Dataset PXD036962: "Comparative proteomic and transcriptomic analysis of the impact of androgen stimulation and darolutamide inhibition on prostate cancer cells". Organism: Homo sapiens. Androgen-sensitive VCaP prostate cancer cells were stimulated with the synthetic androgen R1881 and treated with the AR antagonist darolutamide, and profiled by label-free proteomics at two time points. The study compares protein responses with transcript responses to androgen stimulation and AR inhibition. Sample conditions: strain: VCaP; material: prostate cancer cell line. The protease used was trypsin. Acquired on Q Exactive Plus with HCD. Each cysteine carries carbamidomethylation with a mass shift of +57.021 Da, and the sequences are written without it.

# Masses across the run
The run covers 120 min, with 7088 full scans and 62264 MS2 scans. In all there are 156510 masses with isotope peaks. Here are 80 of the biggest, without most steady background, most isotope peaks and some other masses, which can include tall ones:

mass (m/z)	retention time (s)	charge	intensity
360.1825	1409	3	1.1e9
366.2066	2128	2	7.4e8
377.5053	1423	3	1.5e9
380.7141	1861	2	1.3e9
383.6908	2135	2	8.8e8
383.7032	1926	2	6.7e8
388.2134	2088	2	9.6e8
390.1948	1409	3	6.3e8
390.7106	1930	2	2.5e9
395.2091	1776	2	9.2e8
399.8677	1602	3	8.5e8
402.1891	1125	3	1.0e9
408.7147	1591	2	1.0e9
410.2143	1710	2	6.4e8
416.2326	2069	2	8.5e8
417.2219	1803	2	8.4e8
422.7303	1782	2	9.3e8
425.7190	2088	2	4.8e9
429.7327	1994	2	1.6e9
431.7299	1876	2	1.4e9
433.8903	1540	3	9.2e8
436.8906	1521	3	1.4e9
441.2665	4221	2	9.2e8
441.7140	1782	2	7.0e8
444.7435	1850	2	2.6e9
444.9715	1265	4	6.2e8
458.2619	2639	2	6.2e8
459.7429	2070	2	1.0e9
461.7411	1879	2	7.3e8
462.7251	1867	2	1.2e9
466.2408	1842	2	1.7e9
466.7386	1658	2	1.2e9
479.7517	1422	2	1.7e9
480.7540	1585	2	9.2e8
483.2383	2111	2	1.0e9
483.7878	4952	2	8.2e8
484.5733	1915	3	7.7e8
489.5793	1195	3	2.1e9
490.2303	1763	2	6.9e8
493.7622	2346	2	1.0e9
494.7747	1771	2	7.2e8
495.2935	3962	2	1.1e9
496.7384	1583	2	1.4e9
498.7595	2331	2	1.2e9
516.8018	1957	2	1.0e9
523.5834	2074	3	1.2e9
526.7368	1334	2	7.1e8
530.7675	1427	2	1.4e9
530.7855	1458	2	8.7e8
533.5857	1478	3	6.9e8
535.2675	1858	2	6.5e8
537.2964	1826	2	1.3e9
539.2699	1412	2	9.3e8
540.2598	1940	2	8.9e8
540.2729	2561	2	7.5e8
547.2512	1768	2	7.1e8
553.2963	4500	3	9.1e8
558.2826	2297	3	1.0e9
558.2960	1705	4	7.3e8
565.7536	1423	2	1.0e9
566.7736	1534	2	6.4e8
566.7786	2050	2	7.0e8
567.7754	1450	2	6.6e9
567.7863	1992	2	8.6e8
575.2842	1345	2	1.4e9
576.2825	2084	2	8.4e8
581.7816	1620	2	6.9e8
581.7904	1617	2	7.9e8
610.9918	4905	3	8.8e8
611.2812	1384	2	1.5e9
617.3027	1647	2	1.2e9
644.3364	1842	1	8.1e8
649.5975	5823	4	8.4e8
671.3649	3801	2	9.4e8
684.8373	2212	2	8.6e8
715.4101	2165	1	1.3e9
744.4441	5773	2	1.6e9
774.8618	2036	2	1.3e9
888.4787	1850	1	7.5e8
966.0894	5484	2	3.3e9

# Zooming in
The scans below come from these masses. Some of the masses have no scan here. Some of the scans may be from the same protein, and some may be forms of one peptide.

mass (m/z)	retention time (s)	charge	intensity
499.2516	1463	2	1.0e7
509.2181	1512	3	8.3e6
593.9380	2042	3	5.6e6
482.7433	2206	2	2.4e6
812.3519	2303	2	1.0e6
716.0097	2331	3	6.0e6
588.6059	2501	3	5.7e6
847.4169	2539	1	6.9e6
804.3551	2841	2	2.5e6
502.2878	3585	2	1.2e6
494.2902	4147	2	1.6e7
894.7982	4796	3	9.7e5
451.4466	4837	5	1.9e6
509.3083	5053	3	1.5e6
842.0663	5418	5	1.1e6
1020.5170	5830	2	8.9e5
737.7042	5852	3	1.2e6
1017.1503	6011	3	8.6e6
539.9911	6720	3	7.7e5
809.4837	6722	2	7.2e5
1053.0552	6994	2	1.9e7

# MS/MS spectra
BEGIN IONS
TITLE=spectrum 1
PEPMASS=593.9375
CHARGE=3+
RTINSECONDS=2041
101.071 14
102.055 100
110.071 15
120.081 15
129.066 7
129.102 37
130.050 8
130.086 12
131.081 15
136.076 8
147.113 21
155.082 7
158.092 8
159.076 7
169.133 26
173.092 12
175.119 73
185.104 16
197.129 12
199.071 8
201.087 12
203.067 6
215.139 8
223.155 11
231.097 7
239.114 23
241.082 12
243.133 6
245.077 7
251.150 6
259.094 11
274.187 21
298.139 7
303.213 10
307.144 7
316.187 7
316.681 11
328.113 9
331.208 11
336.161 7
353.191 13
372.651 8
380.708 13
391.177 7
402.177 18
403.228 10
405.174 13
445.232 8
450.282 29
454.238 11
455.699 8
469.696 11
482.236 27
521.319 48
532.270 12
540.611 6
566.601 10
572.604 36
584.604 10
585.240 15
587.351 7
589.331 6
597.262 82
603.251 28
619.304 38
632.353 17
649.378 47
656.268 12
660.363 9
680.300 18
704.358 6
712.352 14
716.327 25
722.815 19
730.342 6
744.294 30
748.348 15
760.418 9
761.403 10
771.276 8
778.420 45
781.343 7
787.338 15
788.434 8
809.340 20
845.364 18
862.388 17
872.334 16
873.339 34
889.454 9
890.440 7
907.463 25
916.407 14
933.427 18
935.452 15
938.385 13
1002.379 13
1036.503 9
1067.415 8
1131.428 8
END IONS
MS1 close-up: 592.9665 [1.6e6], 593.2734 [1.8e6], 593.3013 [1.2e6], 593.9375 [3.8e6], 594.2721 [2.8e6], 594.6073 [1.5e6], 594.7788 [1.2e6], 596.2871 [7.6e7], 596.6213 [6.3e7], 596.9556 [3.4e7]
Fragment ions:
175.12,y1 +R
303.21,y2 +K
450.28,y3 +F
521.32,y4 +A
649.38,y5 +Q
778.42,y6 +E
907.46,y7 +E
454.24,y7^2
1036.50,y8 +E
185.10,b1 +[+27.9949]-R
353.19,b3 +PA
482.24,b4 +E
597.26,b5 +D
744.29,b6 +M[+15.9949]
372.65,b6^2
873.34,b7 +E
1002.38,b8 +E
1131.43,b9 +E
158.09,y1-NH3
632.35,y5-NH3
316.68,y5-NH3^2
760.42,y6-H2O
761.40,y6-NH3
380.71,y6-H2O^2
889.45,y7-H2O
890.44,y7-NH3
445.23,y7-H2O^2
680.30,b6-CH4SO
809.34,b7-CH4SO
938.39,b8-CH4SO
572.60,p-CH4SO^3
298.14,int. PAE
101.07,immonium Q
102.06,immonium E
120.08,immonium F
Best match: [+27.9949]-RPAEDM[+15.9949]EEEQAFKR (prob. 85%); else another sequence or form (prob. 15%)

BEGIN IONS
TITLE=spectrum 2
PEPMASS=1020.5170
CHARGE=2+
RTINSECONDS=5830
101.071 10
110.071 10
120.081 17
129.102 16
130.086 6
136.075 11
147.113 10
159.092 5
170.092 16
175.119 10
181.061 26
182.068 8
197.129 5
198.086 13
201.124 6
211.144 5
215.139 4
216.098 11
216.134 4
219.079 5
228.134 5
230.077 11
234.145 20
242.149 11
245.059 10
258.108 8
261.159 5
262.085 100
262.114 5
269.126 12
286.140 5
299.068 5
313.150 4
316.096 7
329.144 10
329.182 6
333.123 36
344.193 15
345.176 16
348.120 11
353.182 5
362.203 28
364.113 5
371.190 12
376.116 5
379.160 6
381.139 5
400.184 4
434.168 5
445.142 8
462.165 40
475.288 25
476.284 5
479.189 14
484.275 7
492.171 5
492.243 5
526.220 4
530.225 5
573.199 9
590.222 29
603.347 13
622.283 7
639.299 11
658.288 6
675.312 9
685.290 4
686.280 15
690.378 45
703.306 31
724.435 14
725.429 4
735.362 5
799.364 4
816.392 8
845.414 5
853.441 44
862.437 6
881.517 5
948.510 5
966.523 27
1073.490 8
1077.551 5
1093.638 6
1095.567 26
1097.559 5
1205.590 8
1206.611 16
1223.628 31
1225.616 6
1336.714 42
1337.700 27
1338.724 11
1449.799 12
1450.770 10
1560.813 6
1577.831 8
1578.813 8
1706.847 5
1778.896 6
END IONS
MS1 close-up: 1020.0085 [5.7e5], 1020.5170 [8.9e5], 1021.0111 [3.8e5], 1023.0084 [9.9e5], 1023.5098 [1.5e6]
Fragment ions: none
Best match: unassigned

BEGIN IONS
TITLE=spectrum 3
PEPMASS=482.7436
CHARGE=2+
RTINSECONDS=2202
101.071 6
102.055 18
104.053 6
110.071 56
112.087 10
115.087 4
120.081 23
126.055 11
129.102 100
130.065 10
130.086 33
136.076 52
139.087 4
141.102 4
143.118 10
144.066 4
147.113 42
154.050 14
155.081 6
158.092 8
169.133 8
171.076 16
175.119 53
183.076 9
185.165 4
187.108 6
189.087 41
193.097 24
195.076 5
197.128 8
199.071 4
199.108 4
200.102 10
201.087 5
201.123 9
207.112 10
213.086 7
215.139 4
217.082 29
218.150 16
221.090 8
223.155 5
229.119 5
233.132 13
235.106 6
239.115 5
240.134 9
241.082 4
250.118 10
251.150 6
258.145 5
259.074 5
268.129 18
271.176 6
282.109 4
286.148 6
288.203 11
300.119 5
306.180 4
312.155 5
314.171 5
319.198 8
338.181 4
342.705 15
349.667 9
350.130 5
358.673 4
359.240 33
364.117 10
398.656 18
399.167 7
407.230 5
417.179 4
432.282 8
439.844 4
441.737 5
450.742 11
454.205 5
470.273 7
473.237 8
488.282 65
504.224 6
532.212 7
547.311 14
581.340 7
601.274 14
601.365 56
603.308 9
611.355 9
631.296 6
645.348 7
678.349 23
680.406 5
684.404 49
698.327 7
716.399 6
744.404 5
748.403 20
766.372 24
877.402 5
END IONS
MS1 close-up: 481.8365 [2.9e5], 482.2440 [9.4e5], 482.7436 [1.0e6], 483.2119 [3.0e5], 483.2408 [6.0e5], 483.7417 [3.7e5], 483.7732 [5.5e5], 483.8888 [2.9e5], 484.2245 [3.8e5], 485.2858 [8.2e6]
Fragment ions:
175.12,y1 +R
288.20,y2 +I
359.24,y3 +A
488.28,y4 +E
601.37,y5 +I
748.40,y6 +M[+15.9949]
217.08,b2 +SE
364.12,b3 +M[+15.9949]
158.09,y1-NH3
271.18,y2-NH3
470.27,y4-H2O
684.40,y6-CH4SO
199.07,b2-H2O
300.12,b3-CH4SO
189.09,a2
450.74,p-CH4SO^2
314.17,int. IEA
102.06,immonium E
104.05,immonium M
112.09,immonium R-NH3
Best match: SEM[+15.9949]IEAIR (prob. 99%)

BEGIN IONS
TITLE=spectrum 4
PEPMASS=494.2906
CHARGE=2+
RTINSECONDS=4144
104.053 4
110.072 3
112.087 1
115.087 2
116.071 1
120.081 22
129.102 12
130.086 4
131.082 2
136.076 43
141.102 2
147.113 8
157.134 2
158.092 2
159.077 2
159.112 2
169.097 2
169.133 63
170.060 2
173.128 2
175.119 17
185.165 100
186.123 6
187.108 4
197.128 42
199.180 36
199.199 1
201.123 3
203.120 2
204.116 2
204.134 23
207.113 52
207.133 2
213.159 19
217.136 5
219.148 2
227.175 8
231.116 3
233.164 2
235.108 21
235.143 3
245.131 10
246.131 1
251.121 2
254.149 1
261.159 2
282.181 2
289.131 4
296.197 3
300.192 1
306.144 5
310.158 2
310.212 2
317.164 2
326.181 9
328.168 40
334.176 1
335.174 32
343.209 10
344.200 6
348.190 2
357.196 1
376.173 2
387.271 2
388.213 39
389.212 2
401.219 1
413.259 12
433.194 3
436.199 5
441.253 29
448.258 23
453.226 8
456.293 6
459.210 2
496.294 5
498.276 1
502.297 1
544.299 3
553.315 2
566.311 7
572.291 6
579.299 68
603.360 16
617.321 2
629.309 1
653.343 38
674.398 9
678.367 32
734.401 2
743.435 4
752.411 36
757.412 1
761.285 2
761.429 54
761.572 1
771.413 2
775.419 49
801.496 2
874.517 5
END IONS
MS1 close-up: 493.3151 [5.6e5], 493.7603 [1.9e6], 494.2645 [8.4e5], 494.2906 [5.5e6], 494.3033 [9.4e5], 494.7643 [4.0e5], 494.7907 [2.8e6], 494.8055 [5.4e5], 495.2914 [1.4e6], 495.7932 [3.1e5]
Fragment ions:
147.11,y1 +K
204.13,y2 +G
335.17,y3 +M
448.26,y4 +L
579.30,y5 +M
678.37,y6 +V
775.42,y7 +P
388.21,y7^2
213.16,b2 +VI
310.21,b3 +P
129.10,y1-H2O
130.09,y1-NH3
186.12,y2-H2O
187.11,y2-NH3
317.16,y3-H2O
185.17,a2
328.17,int. PVM
344.20,int. VML
376.17,int. MLM
433.19,int. MLMG
441.25,int. IPVM
572.29,int. PVMLM
104.05,immonium M
Best match: VIPVMLMGK (prob. 99%)
Further peaks fit a co-eluting peptide: AYVSLFMR (2+), giving y1 175.12, b2 235.11, b3 334.18, y3 453.23, y4 566.31, y5 653.34, y6 752.41

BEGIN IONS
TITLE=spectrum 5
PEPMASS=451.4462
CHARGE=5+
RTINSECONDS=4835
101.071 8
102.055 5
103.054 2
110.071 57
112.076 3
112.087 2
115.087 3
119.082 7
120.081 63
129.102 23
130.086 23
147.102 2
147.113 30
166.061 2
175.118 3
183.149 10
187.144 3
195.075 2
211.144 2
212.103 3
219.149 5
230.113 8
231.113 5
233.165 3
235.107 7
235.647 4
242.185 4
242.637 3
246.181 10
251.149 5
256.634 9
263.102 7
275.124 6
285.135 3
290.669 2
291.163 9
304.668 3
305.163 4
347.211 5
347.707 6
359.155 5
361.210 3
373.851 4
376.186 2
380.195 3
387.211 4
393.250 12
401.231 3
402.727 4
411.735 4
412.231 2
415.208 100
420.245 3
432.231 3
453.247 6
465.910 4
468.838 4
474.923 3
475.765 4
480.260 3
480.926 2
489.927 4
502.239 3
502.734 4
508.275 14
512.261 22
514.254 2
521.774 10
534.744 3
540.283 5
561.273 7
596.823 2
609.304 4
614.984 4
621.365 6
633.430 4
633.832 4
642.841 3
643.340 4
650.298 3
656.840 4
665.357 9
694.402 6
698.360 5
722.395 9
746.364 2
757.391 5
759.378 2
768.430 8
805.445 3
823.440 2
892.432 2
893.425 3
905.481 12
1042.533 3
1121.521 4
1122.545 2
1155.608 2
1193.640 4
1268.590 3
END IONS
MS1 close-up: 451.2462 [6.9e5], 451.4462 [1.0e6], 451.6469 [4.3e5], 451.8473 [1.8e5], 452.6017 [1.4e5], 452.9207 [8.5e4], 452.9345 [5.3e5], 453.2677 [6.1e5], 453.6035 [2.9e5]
Fragment ions:
147.11,y1 +K
246.18,y2 +V
393.25,y3 +F
508.28,y4 +D
621.37,y5 +L
768.43,y6 +F
905.48,y7 +H
453.25,y7^2
1042.53,y8 +H
521.77,y8^2
642.84,y10^2 +EI
757.39,y12^2 +TQ
432.23,b3 +QFR
129.10,y1-H2O
130.09,y1-NH3
633.83,y10-H2O^2
698.36,y11-NH3^2
415.21,b3-NH3
512.26,b4-NH3
256.63,b4-NH3^2
609.30,b5-NH3
304.67,b5-H2O^2
305.16,b5-NH3^2
722.40,b6-NH3
361.21,b6-H2O^2
823.44,b7-NH3
411.74,b7-H2O^2
412.23,b7-NH3^2
475.77,b8-H2O^2
540.28,b9-H2O^2
1193.64,b10-NH3
596.82,b10-H2O^2
665.36,b11-H2O^2
101.07,a1
183.15,int. PI-CO
211.14,int. PI
212.10,int. TQ-H2O
230.11,int. TQ
235.11,int. DF-CO
251.15,int. IH
263.10,int. DF
275.12,int. HH
285.14,int. HF
359.16,int. TQE
376.19,int. FLD
401.23,int. FRP
102.06,immonium E
110.07,immonium H
112.09,immonium R-NH3
120.08,immonium F
643.34,y10^2+i
Best match: QFRPPITQEIHHFLDFVK isolated at M+1 (prob. 99%)

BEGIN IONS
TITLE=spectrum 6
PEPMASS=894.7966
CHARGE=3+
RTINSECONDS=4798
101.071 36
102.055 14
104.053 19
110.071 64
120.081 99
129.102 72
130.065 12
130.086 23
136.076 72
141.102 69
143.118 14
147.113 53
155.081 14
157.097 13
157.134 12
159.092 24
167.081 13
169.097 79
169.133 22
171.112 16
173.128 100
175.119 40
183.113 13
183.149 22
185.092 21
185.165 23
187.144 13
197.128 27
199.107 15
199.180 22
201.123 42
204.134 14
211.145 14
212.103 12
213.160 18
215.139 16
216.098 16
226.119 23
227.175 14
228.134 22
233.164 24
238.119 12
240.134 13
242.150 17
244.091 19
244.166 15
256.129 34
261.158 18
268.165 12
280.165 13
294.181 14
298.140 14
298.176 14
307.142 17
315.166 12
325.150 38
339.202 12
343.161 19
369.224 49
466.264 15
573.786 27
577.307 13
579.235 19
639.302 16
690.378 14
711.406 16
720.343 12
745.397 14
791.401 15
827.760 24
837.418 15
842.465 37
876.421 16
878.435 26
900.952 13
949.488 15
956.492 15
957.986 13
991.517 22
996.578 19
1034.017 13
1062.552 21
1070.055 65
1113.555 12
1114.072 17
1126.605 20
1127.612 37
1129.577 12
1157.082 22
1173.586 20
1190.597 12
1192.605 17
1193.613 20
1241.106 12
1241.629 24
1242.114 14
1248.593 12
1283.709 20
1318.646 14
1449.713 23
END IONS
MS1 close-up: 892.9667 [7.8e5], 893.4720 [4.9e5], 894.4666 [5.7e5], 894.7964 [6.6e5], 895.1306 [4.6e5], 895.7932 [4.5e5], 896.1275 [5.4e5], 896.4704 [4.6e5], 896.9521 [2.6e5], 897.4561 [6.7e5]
Fragment ions:
147.11,y1 +K
466.26,y4 +AFT
791.40,y7 +SHT
878.44,y8 +S
991.52,y9 +L
1062.55,y10 +A
1190.60,y11 +Q
1449.71,y13 +MQ
900.95,y16^2 +THI
1070.06,y20^2
1113.56,y21^2 +S
1157.08,y22^2 +S
1192.61,y23^2 +A
201.12,b2 +SI
298.18,b3 +P
129.10,y1-H2O
130.09,y1-NH3
1173.59,y11-NH3
183.11,b2-H2O
280.17,b3-H2O
837.42,b17-NH3^2
173.13,a2
226.12,int. PGA
238.12,int. PAS-H2O
242.15,int. GAI
256.13,int. PAS
339.20,int. PGAI
343.16,int. PASS
577.31,int. PGAITH
101.07,immonium Q
104.05,immonium M
110.07,immonium H
120.08,immonium F
Best match: SIPASSPGAITHIMQQALSSHTAFTK isolated at M+1 (prob. 98%)

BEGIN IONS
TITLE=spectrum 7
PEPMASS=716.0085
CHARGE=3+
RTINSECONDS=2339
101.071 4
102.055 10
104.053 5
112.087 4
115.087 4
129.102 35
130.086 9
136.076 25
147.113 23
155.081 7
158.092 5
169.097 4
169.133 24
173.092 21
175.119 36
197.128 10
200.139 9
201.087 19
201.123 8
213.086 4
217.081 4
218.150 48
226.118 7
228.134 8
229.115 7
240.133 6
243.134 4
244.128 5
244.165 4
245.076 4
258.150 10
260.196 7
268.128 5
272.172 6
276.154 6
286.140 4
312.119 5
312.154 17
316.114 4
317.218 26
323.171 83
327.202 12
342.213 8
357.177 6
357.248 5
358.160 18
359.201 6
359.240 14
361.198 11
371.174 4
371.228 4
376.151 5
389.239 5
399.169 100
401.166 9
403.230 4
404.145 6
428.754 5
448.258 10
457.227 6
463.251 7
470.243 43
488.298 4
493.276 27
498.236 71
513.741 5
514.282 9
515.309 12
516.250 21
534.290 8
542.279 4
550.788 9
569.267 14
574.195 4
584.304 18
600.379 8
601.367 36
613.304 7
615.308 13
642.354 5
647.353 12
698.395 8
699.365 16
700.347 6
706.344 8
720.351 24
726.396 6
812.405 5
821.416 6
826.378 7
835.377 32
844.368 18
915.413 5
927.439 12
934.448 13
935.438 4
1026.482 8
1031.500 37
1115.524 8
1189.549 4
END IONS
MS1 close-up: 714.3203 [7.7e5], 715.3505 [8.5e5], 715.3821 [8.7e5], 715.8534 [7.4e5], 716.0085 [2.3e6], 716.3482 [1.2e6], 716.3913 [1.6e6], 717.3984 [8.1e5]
Fragment ions: none
Best match: no confident match

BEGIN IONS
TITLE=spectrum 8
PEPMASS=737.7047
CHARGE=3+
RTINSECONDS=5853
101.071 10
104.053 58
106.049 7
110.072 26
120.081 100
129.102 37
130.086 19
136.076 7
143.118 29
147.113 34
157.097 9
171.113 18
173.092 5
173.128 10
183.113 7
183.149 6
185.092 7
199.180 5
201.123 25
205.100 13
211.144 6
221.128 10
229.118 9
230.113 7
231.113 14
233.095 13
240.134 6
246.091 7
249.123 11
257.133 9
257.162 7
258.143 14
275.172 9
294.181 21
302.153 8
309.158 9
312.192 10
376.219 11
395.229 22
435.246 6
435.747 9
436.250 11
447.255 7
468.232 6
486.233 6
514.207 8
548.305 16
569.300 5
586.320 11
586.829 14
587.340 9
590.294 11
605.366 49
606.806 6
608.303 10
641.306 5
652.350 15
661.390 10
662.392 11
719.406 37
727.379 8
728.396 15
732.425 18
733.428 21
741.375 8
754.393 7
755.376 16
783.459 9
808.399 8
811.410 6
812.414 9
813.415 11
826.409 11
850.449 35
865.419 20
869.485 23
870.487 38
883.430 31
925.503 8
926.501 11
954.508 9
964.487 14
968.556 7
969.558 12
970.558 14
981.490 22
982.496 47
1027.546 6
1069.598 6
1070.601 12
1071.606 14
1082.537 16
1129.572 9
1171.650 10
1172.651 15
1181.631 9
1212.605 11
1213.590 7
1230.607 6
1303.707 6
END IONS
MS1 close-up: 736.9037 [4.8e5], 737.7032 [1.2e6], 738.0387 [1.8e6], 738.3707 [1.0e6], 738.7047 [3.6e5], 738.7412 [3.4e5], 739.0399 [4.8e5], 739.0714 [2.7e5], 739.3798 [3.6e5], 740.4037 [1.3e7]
Fragment ions:
147.11,y1 +K
294.18,y2 +F
395.23,y3 +T
605.37,y5 +PL
719.41,y6 +N
850.45,y7 +M
981.49,y8 +M
1082.54,y9 +T
229.12,b2 +EV
608.30,b5 +LEH
755.38,b6 +F
826.41,b7 +A
883.43,b8 +G
982.50,b9 +V
1129.57,b10 +F
1230.61,b11 +T
129.10,y1-H2O
130.09,y1-NH3
590.29,b5-H2O
808.40,b7-H2O
865.42,b8-H2O
964.49,b9-H2O
1212.61,b11-H2O
606.81,b11-H2O^2
201.12,a2
727.38,a6
954.51,a9
157.10,int. GV
183.15,int. PL-CO
205.10,int. TM-CO
211.14,int. PL
221.13,int. FT-CO
231.11,int. FT-H2O
233.10,int. TM
246.09,int. MN
249.12,int. FT
312.19,int. PLT
104.05,immonium M
110.07,immonium H
120.08,immonium F
Best match: EVLEHFAGVFTMMNPLTFK (prob. 99%)

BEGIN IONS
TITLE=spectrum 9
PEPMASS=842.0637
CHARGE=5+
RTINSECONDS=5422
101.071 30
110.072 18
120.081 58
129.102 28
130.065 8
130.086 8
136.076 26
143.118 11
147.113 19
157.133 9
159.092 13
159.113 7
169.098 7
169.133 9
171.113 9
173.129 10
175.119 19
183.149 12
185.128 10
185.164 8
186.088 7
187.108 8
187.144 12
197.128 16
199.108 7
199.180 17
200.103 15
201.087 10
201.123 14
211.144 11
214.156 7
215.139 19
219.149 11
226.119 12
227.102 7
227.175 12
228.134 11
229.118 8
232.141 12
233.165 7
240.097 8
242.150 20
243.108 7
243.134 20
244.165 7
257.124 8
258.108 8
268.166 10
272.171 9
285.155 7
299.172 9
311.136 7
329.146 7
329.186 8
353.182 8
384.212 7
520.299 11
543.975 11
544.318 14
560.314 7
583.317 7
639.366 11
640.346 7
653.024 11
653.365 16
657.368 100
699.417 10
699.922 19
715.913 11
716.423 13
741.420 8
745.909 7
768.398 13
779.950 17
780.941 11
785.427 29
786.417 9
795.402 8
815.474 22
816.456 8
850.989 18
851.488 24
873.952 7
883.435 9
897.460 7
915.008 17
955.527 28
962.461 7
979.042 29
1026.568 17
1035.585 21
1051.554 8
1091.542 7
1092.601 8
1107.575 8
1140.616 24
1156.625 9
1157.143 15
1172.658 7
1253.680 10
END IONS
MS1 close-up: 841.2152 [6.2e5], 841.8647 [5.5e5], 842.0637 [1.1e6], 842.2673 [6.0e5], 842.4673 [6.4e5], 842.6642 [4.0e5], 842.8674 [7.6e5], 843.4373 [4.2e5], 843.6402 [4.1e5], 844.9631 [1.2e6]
Fragment ions:
175.12,y1 +R
232.14,y2 +G
560.31,y5 +TNL
657.37,y6 +P
329.19,y6^2
785.43,y7 +Q
955.53,y9 +GL
1026.57,y10 +A
1140.62,y11 +N
1253.68,y12 +I
211.14,b2 +LP
715.91,b13^2
779.95,b14^2 +Q
520.30,b14^3
815.47,b15^2 +A
543.98,b15^3
850.99,b16^2 +A
915.01,b17^2 +Q
979.04,b18^2 +Q
653.02,b18^3
1035.59,b19^2 +I
1156.63,b21^2 +IE
639.37,y6-H2O
640.35,y6-NH3
768.40,y7-NH3
384.21,y7-H2O^2
851.49,b8-H2O
183.15,a2
242.15,int. AGL
243.11,int. NAG
285.16,int. NLG
299.17,int. INA
311.14,int. QEA-H2O
329.15,int. QEA
101.07,immonium Q
110.07,immonium H
Best match: LPHVVSHVHTPLLQAAQQIIELQEAAQINAGLQPTNLGR isolated at M+1 (prob. 65%); else LPHVVSHVHTPLLQAAQQIIELQ[+0.9840]EAAQINAGLQPTNLGR (prob. 15%); else LPHVVSHVHTPLLQAAQQIIELQEAAQ[+0.9840]INAGLQPTNLGR (prob. 10%)
The extra dalton could be deamidation or an isotope peak.

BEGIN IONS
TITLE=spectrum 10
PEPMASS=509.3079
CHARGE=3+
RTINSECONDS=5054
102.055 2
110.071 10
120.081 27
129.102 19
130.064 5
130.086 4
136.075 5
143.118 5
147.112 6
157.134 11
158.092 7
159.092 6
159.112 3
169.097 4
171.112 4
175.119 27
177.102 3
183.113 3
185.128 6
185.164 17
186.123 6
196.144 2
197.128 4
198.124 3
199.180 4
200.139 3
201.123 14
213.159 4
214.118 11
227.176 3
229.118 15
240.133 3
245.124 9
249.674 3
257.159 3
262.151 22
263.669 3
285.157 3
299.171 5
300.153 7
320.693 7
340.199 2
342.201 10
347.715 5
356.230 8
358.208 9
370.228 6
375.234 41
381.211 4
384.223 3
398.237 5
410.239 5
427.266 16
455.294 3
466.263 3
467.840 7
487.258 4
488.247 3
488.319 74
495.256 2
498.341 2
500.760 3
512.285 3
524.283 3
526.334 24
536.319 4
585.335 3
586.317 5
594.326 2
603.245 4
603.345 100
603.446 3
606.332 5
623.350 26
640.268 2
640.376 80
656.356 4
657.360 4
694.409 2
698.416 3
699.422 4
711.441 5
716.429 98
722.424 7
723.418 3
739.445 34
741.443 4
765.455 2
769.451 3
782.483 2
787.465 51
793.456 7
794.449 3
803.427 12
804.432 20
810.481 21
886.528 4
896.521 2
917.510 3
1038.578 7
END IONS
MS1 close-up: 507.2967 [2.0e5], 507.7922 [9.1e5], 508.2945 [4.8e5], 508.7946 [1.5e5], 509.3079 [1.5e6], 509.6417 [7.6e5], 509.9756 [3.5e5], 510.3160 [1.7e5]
Fragment ions:
175.12,y1 +R
262.15,y2 +S
375.23,y3 +L
488.32,y4 +I
603.35,y5 +D
716.43,y6 +L
787.47,y7 +A
886.53,y8 +V
257.16,b2 +KQ
427.27,b4 +GL
526.33,b5 +V
263.67,b5^2
640.38,b6 +N
320.69,b6^2
739.45,b7 +V
370.23,b7^2
810.48,b8 +A
158.09,y1-NH3
245.12,y2-NH3
358.21,y3-NH3
585.34,y5-H2O
586.32,y5-NH3
698.42,y6-H2O
769.45,y7-H2O
240.13,b2-NH3
120.08,b2-H2O^2
410.24,b4-NH3
623.35,b6-NH3
722.42,b7-NH3
793.46,b8-NH3
498.34,a5
782.48,a8
143.12,int. GL-CO
157.13,int. AL-CO
171.11,int. GL
183.11,int. LS-H2O
185.13,int. AL
185.16,int. LV-CO
186.12,int. VN-CO
199.18,int. IL-CO
201.12,int. LS
213.16,int. LV
214.12,int. VN
227.18,int. IL
229.12,int. LD
285.16,int. NVA
299.17,int. QGL
300.15,int. ALD
342.20,int. LDI
384.22,int. GLVN
398.24,int. QGLV
Best match: KQGLVNVALDILSR (prob. 99%)

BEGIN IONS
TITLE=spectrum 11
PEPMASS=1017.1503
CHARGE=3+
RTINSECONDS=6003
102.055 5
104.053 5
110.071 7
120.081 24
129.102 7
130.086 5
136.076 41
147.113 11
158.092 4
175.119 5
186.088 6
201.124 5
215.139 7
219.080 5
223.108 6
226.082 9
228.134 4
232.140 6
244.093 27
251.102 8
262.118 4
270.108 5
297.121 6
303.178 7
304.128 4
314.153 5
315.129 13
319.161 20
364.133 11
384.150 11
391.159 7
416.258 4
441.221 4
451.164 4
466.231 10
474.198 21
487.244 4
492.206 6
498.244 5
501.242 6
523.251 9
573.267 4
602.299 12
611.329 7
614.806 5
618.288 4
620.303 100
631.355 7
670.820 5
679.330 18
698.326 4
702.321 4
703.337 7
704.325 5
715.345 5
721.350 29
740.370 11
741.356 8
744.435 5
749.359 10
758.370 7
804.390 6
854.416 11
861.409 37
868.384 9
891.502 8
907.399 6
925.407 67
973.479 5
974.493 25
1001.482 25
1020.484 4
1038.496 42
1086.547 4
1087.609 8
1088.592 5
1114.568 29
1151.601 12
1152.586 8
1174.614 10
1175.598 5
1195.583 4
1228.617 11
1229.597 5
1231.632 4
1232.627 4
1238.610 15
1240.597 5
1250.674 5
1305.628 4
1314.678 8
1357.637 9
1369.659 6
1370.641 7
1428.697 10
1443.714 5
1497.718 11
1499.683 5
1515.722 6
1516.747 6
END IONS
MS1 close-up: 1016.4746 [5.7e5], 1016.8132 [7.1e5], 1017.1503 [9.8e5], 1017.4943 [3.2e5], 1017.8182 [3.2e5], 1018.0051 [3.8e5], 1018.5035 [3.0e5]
Fragment ions: none
Best match: unknown

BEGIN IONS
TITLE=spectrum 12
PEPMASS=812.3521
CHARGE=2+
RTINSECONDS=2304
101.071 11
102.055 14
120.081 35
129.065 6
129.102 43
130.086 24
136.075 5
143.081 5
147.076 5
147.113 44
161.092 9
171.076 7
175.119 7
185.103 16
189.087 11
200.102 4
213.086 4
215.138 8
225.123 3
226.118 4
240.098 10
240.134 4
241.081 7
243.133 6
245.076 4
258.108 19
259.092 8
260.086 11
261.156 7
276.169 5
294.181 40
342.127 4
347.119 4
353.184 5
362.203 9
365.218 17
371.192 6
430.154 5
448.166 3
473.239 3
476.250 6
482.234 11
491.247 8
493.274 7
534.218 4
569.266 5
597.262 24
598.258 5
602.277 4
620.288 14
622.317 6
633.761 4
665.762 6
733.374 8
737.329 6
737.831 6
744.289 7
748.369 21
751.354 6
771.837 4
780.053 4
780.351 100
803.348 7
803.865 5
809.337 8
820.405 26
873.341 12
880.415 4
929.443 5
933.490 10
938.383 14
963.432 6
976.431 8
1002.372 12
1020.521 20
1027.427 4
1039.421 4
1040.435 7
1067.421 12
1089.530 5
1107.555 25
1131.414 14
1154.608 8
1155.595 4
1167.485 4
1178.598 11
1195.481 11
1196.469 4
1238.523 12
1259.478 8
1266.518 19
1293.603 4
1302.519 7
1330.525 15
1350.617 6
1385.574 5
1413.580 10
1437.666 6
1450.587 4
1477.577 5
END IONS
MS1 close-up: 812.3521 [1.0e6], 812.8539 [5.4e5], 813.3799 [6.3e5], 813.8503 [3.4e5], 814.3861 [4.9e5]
Relative to scan 1, the neutral mass is about 156.10 Da lighter. The peaks in common include scan 1's b1, b4, b5, b6, b7, b8 and b9. Moved by the same mass: that scan's y2 to 147.11 (y1 here), y3 to 294.18 (y2 here), y4 to 365.22 (y3 here), y5 to 493.27 (y4 here), y6 to 622.32 (y5 here).
Fragment ions:
147.11,y1 +K
294.18,y2 +F
365.22,y3 +A
493.27,y4 +Q
622.32,y5 +E
751.35,y6 +E
880.42,y7 +E
1027.43,y8 +M[+15.9949]
185.10,b1 +[+27.9949]-R
482.23,b4 +PAE
597.26,b5 +D
744.29,b6 +M[+15.9949]
873.34,b7 +E
1002.37,b8 +E
1131.41,b9 +E
1259.48,b10 +Q
1330.53,b11 +A
665.76,b11^2
1477.58,b12 +F
129.10,y1-H2O
130.09,y1-NH3
276.17,y2-H2O
476.25,y4-NH3
963.43,y8-CH4SO
809.34,b7-CH4SO
938.38,b8-CH4SO
1067.42,b9-CH4SO
1195.48,b10-CH4SO
1266.52,b11-CH4SO
1413.58,b12-CH4SO
569.27,a5
1302.52,a11
780.35,p-CH4SO^2
803.35,p-H2O^2
101.07,immonium Q
102.06,immonium E
120.08,immonium F
Best match: [+27.9949]-RPAEDM[+15.9949]EEEQAFK (prob. 80%); else another sequence or form (prob. 20%)

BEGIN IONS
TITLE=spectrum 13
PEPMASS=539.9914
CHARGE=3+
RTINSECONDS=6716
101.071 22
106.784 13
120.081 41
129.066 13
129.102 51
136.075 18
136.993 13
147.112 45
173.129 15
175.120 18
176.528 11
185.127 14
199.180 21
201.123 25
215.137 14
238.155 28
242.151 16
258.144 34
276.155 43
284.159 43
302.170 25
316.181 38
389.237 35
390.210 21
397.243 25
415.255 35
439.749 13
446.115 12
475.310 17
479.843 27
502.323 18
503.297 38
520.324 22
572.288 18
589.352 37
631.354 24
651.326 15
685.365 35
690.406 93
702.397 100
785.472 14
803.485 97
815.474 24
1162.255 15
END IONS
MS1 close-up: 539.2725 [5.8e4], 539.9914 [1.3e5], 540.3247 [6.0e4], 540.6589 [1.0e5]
Fragment ions:
147.11,y1 +K
276.16,y2 +E
389.24,y3 +I
502.32,y4 +L
589.35,y5 +S
690.41,y6 +T
803.49,y7 +L
390.21,b3 +KNF
503.30,b4 +I
631.35,b5 +Q
316.18,b5^2
702.40,b6 +A
815.47,b7 +I
129.10,y1-H2O
258.14,y2-H2O
785.47,y7-H2O
685.37,b6-NH3
173.13,int. SL-CO
185.13,int. AI
201.12,int. SL
215.14,int. LT
242.15,int. IQ
284.16,int. LTS-H2O
302.17,int. LTS
415.26,int. ILTS
101.07,immonium Q
120.08,immonium F
Best match: KNFIQAILTSLIEK (prob. 99%)

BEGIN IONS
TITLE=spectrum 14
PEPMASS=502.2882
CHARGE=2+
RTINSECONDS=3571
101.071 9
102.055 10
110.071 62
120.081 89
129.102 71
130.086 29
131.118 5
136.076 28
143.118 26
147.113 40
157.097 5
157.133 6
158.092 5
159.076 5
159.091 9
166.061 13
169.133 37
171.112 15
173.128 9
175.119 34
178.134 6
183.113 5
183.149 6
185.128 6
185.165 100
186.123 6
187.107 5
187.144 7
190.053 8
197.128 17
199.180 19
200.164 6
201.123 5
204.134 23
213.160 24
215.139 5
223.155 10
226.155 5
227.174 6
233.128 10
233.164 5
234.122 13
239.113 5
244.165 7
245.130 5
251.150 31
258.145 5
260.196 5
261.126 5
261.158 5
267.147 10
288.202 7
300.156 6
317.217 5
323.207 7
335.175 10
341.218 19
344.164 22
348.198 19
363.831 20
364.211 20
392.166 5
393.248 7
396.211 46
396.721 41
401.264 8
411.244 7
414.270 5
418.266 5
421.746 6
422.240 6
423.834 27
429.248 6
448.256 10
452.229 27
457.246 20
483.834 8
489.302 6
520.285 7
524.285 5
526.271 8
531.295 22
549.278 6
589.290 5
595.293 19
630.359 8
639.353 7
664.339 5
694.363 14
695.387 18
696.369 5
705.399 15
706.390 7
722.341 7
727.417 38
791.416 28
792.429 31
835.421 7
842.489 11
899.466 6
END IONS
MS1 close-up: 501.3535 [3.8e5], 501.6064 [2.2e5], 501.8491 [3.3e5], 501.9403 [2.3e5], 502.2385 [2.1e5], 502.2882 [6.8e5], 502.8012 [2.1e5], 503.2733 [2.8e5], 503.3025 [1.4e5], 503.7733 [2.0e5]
Compared with scan 4, the neutral mass is about 16.00 Da heavier. The peaks in common include scan 4's b2, y1, y2, y3 and y4. Moved by the same mass, divided by the ion's charge: that scan's y5 to 595.29, y6 to 694.36, y7 to 791.42, y7^2 to 396.21.
Fragment ions:
147.11,y1 +K
204.13,y2 +G
335.18,y3 +M
448.26,y4 +L
595.29,y5 +M[+15.9949]
694.36,y6 +V
791.42,y7 +P
396.21,y7^2
213.16,b2 +VI
129.10,y1-H2O
130.09,y1-NH3
186.12,y2-H2O
187.11,y2-NH3
531.30,y5-CH4SO
727.42,y7-CH4SO
364.21,y7-CH4SO^2
185.17,a2
344.16,int. PVM[+15.9949]
392.17,int. M[+15.9949]LM
457.25,int. IPVM[+15.9949]
Best match: VIPVM[+15.9949]LMGK (prob. 98%)

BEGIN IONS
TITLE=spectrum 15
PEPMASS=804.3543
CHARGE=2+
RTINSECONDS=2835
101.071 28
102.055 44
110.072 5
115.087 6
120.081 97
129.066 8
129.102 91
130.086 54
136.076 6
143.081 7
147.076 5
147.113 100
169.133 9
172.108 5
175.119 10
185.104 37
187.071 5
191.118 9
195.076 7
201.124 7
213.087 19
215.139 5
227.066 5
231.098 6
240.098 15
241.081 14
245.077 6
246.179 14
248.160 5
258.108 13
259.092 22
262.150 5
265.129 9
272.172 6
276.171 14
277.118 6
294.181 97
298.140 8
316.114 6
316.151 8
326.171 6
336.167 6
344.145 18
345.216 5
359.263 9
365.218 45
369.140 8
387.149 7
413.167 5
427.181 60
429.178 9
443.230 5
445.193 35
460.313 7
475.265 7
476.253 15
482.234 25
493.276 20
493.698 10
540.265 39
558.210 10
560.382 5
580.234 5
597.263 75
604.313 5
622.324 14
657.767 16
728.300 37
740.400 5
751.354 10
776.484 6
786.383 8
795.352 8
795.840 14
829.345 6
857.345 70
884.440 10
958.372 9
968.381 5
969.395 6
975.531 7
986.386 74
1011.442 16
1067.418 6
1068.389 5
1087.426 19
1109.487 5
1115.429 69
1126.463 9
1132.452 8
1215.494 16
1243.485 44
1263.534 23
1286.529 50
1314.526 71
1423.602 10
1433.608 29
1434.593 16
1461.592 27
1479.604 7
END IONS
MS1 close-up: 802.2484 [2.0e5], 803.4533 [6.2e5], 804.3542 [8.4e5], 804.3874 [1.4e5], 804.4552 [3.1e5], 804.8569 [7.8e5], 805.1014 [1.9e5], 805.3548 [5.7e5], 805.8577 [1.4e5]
Relative to scan 1, this peptide measures about 172.10 Da lighter. Shared peaks include that scan's b1, b4 and b5.
Fragment ions:
147.11,y1 +K
294.18,y2 +F
365.22,y3 +A
493.28,y4 +Q
622.32,y5 +E
751.35,y6 +E
1011.44,y8 +ME
1126.46,y9 +D
1423.60,y12 +PAE
185.10,b1 +[+27.9949]-R
482.23,b4 +PAE
597.26,b5 +D
728.30,b6 +M
857.35,b7 +E
429.18,b7^2
986.39,b8 +E
493.70,b8^2
1115.43,b9 +E
1243.49,b10 +Q
1314.53,b11 +A
657.77,b11^2
1461.59,b12 +F
129.10,y1-H2O
130.09,y1-NH3
276.17,y2-H2O
475.27,y4-H2O
476.25,y4-NH3
604.31,y5-H2O
265.13,b2-NH3
336.17,b3-NH3
580.23,b5-NH3
968.38,b8-H2O
829.35,a7
1215.49,a10
1286.53,a11
795.35,p-H2O^2
795.84,p-NH3^2
227.07,int. ED-H2O
231.10,int. EE-CO
240.10,int. EQ-H2O
241.08,int. EE-H2O
245.08,int. ED
258.11,int. EQ
259.09,int. EE
298.14,int. PAE
316.11,int. AED
369.14,int. EEQ-H2O
387.15,int. EEQ
413.17,int. PAED
101.07,immonium Q
102.06,immonium E
120.08,immonium F
Best match: [+27.9949]-RPAEDMEEEQAFK (prob. 90%)

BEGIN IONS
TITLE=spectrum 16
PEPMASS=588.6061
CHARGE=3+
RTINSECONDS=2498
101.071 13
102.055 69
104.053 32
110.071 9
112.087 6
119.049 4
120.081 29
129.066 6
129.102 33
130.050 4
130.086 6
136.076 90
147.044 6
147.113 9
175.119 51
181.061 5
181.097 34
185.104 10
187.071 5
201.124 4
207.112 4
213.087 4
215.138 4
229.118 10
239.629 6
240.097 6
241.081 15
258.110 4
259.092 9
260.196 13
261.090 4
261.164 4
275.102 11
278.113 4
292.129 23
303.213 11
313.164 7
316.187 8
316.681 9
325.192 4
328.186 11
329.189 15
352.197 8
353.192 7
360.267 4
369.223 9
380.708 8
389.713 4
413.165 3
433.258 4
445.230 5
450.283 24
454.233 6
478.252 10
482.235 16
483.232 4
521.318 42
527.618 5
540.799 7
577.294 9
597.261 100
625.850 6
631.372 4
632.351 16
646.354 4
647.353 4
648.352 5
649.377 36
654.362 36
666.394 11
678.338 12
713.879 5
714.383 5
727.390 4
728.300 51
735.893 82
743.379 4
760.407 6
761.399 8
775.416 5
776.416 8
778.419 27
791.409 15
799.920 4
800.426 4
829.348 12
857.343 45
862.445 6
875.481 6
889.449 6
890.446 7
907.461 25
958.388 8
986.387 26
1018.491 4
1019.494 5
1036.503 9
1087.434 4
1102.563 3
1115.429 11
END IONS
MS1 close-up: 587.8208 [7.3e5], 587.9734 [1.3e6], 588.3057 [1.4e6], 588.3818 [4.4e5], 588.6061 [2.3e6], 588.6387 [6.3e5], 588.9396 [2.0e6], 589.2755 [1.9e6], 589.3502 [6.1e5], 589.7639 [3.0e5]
Compared with scan 1, the neutral mass is about 15.99 Da lighter. Recurring here: that scan's y2, y3, y4, y5, y6, y7, y7^2 and y8. Shifted by that mass: scan 1's b6 to 728.30, b7 to 857.34, b8 to 986.39, b9 to 1115.43.
Fragment ions:
175.12,y1 +R
303.21,y2 +K
450.28,y3 +F
521.32,y4 +A
261.16,y4^2
649.38,y5 +Q
325.19,y5^2
778.42,y6 +E
389.71,y6^2
907.46,y7 +E
454.23,y7^2
1036.50,y8 +E
185.10,b1 +[+27.9949]-R
353.19,b3 +PA
482.24,b4 +E
597.26,b5 +D
728.30,b6 +M
857.34,b7 +E
986.39,b8 +E
1115.43,b9 +E
433.26,y3-NH3
632.35,y5-NH3
316.68,y5-NH3^2
760.41,y6-H2O
761.40,y6-NH3
380.71,y6-H2O^2
889.45,y7-H2O
445.23,y7-H2O^2
1018.49,y8-H2O
829.35,a7
958.39,a8
1087.43,a9
240.10,int. EQ-H2O
241.08,int. EE-H2O
258.11,int. EQ
259.09,int. EE
261.09,int. ME
413.17,int. PAED
101.07,immonium Q
102.06,immonium E
104.05,immonium M
112.09,immonium R-NH3
120.08,immonium F
Best match: [+27.9949]-RPAEDMEEEQAFKR (prob. 85%); else another sequence or form (prob. 15%)

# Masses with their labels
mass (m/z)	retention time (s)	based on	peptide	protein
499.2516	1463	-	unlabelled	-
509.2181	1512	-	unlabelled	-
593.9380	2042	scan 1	[+27.9949]-RPAEDM[+15.9949]EEEQAFKR	HNRNPK
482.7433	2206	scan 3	SEM[+15.9949]IEAIR	PUM3
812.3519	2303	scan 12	[+27.9949]-RPAEDM[+15.9949]EEEQAFK (uncertain)	HNRNPK, if the peptide is right
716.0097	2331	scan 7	unlabelled	-
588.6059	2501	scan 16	[+27.9949]-RPAEDMEEEQAFKR	HNRNPK
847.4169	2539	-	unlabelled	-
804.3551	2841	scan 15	[+27.9949]-RPAEDMEEEQAFK	HNRNPK
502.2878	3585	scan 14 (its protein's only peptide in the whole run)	VIPVM[+15.9949]LMGK	SLC35B2 (rests on one peptide)
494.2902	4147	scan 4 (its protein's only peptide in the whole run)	VIPVMLMGK	SLC35B2 (rests on one peptide)
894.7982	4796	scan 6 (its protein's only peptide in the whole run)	SIPASSPGAITHIMQQALSSHTAFTK isolated at M+1	EMSY (rests on one peptide)
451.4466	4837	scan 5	QFRPPITQEIHHFLDFVK isolated at M+1	TRRAP
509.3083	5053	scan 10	KQGLVNVALDILSR	TRRAP
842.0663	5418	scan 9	LPHVVSHVHTPLLQAAQQIIELQEAAQINAGLQPTNLGR isolated at M+1 (uncertain)	TRRAP
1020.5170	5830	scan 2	unlabelled	-
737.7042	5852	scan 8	EVLEHFAGVFTMMNPLTFK	TRRAP
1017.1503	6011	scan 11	unlabelled	-
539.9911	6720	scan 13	KNFIQAILTSLIEK	TRRAP
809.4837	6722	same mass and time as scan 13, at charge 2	KNFIQAILTSLIEK	TRRAP
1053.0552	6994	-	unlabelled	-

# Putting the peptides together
- Scans 1, 15 and 16: 2 peptides of Heterogeneous nuclear ribonucleoprotein K (HNRNPK, P61978). These scans cover residues 22-35 of its 463 residues. Scan 12 may belong here too.
- Scans 5, 8, 9, 10 and 13: 5 peptides of Transformation/transcription domain-associated protein (TRRAP, Q9Y4A5). These scans cover residues 142-159, 630-648, 2344-2357, 2922-2960 and 3050-3063 of its 3859 residues.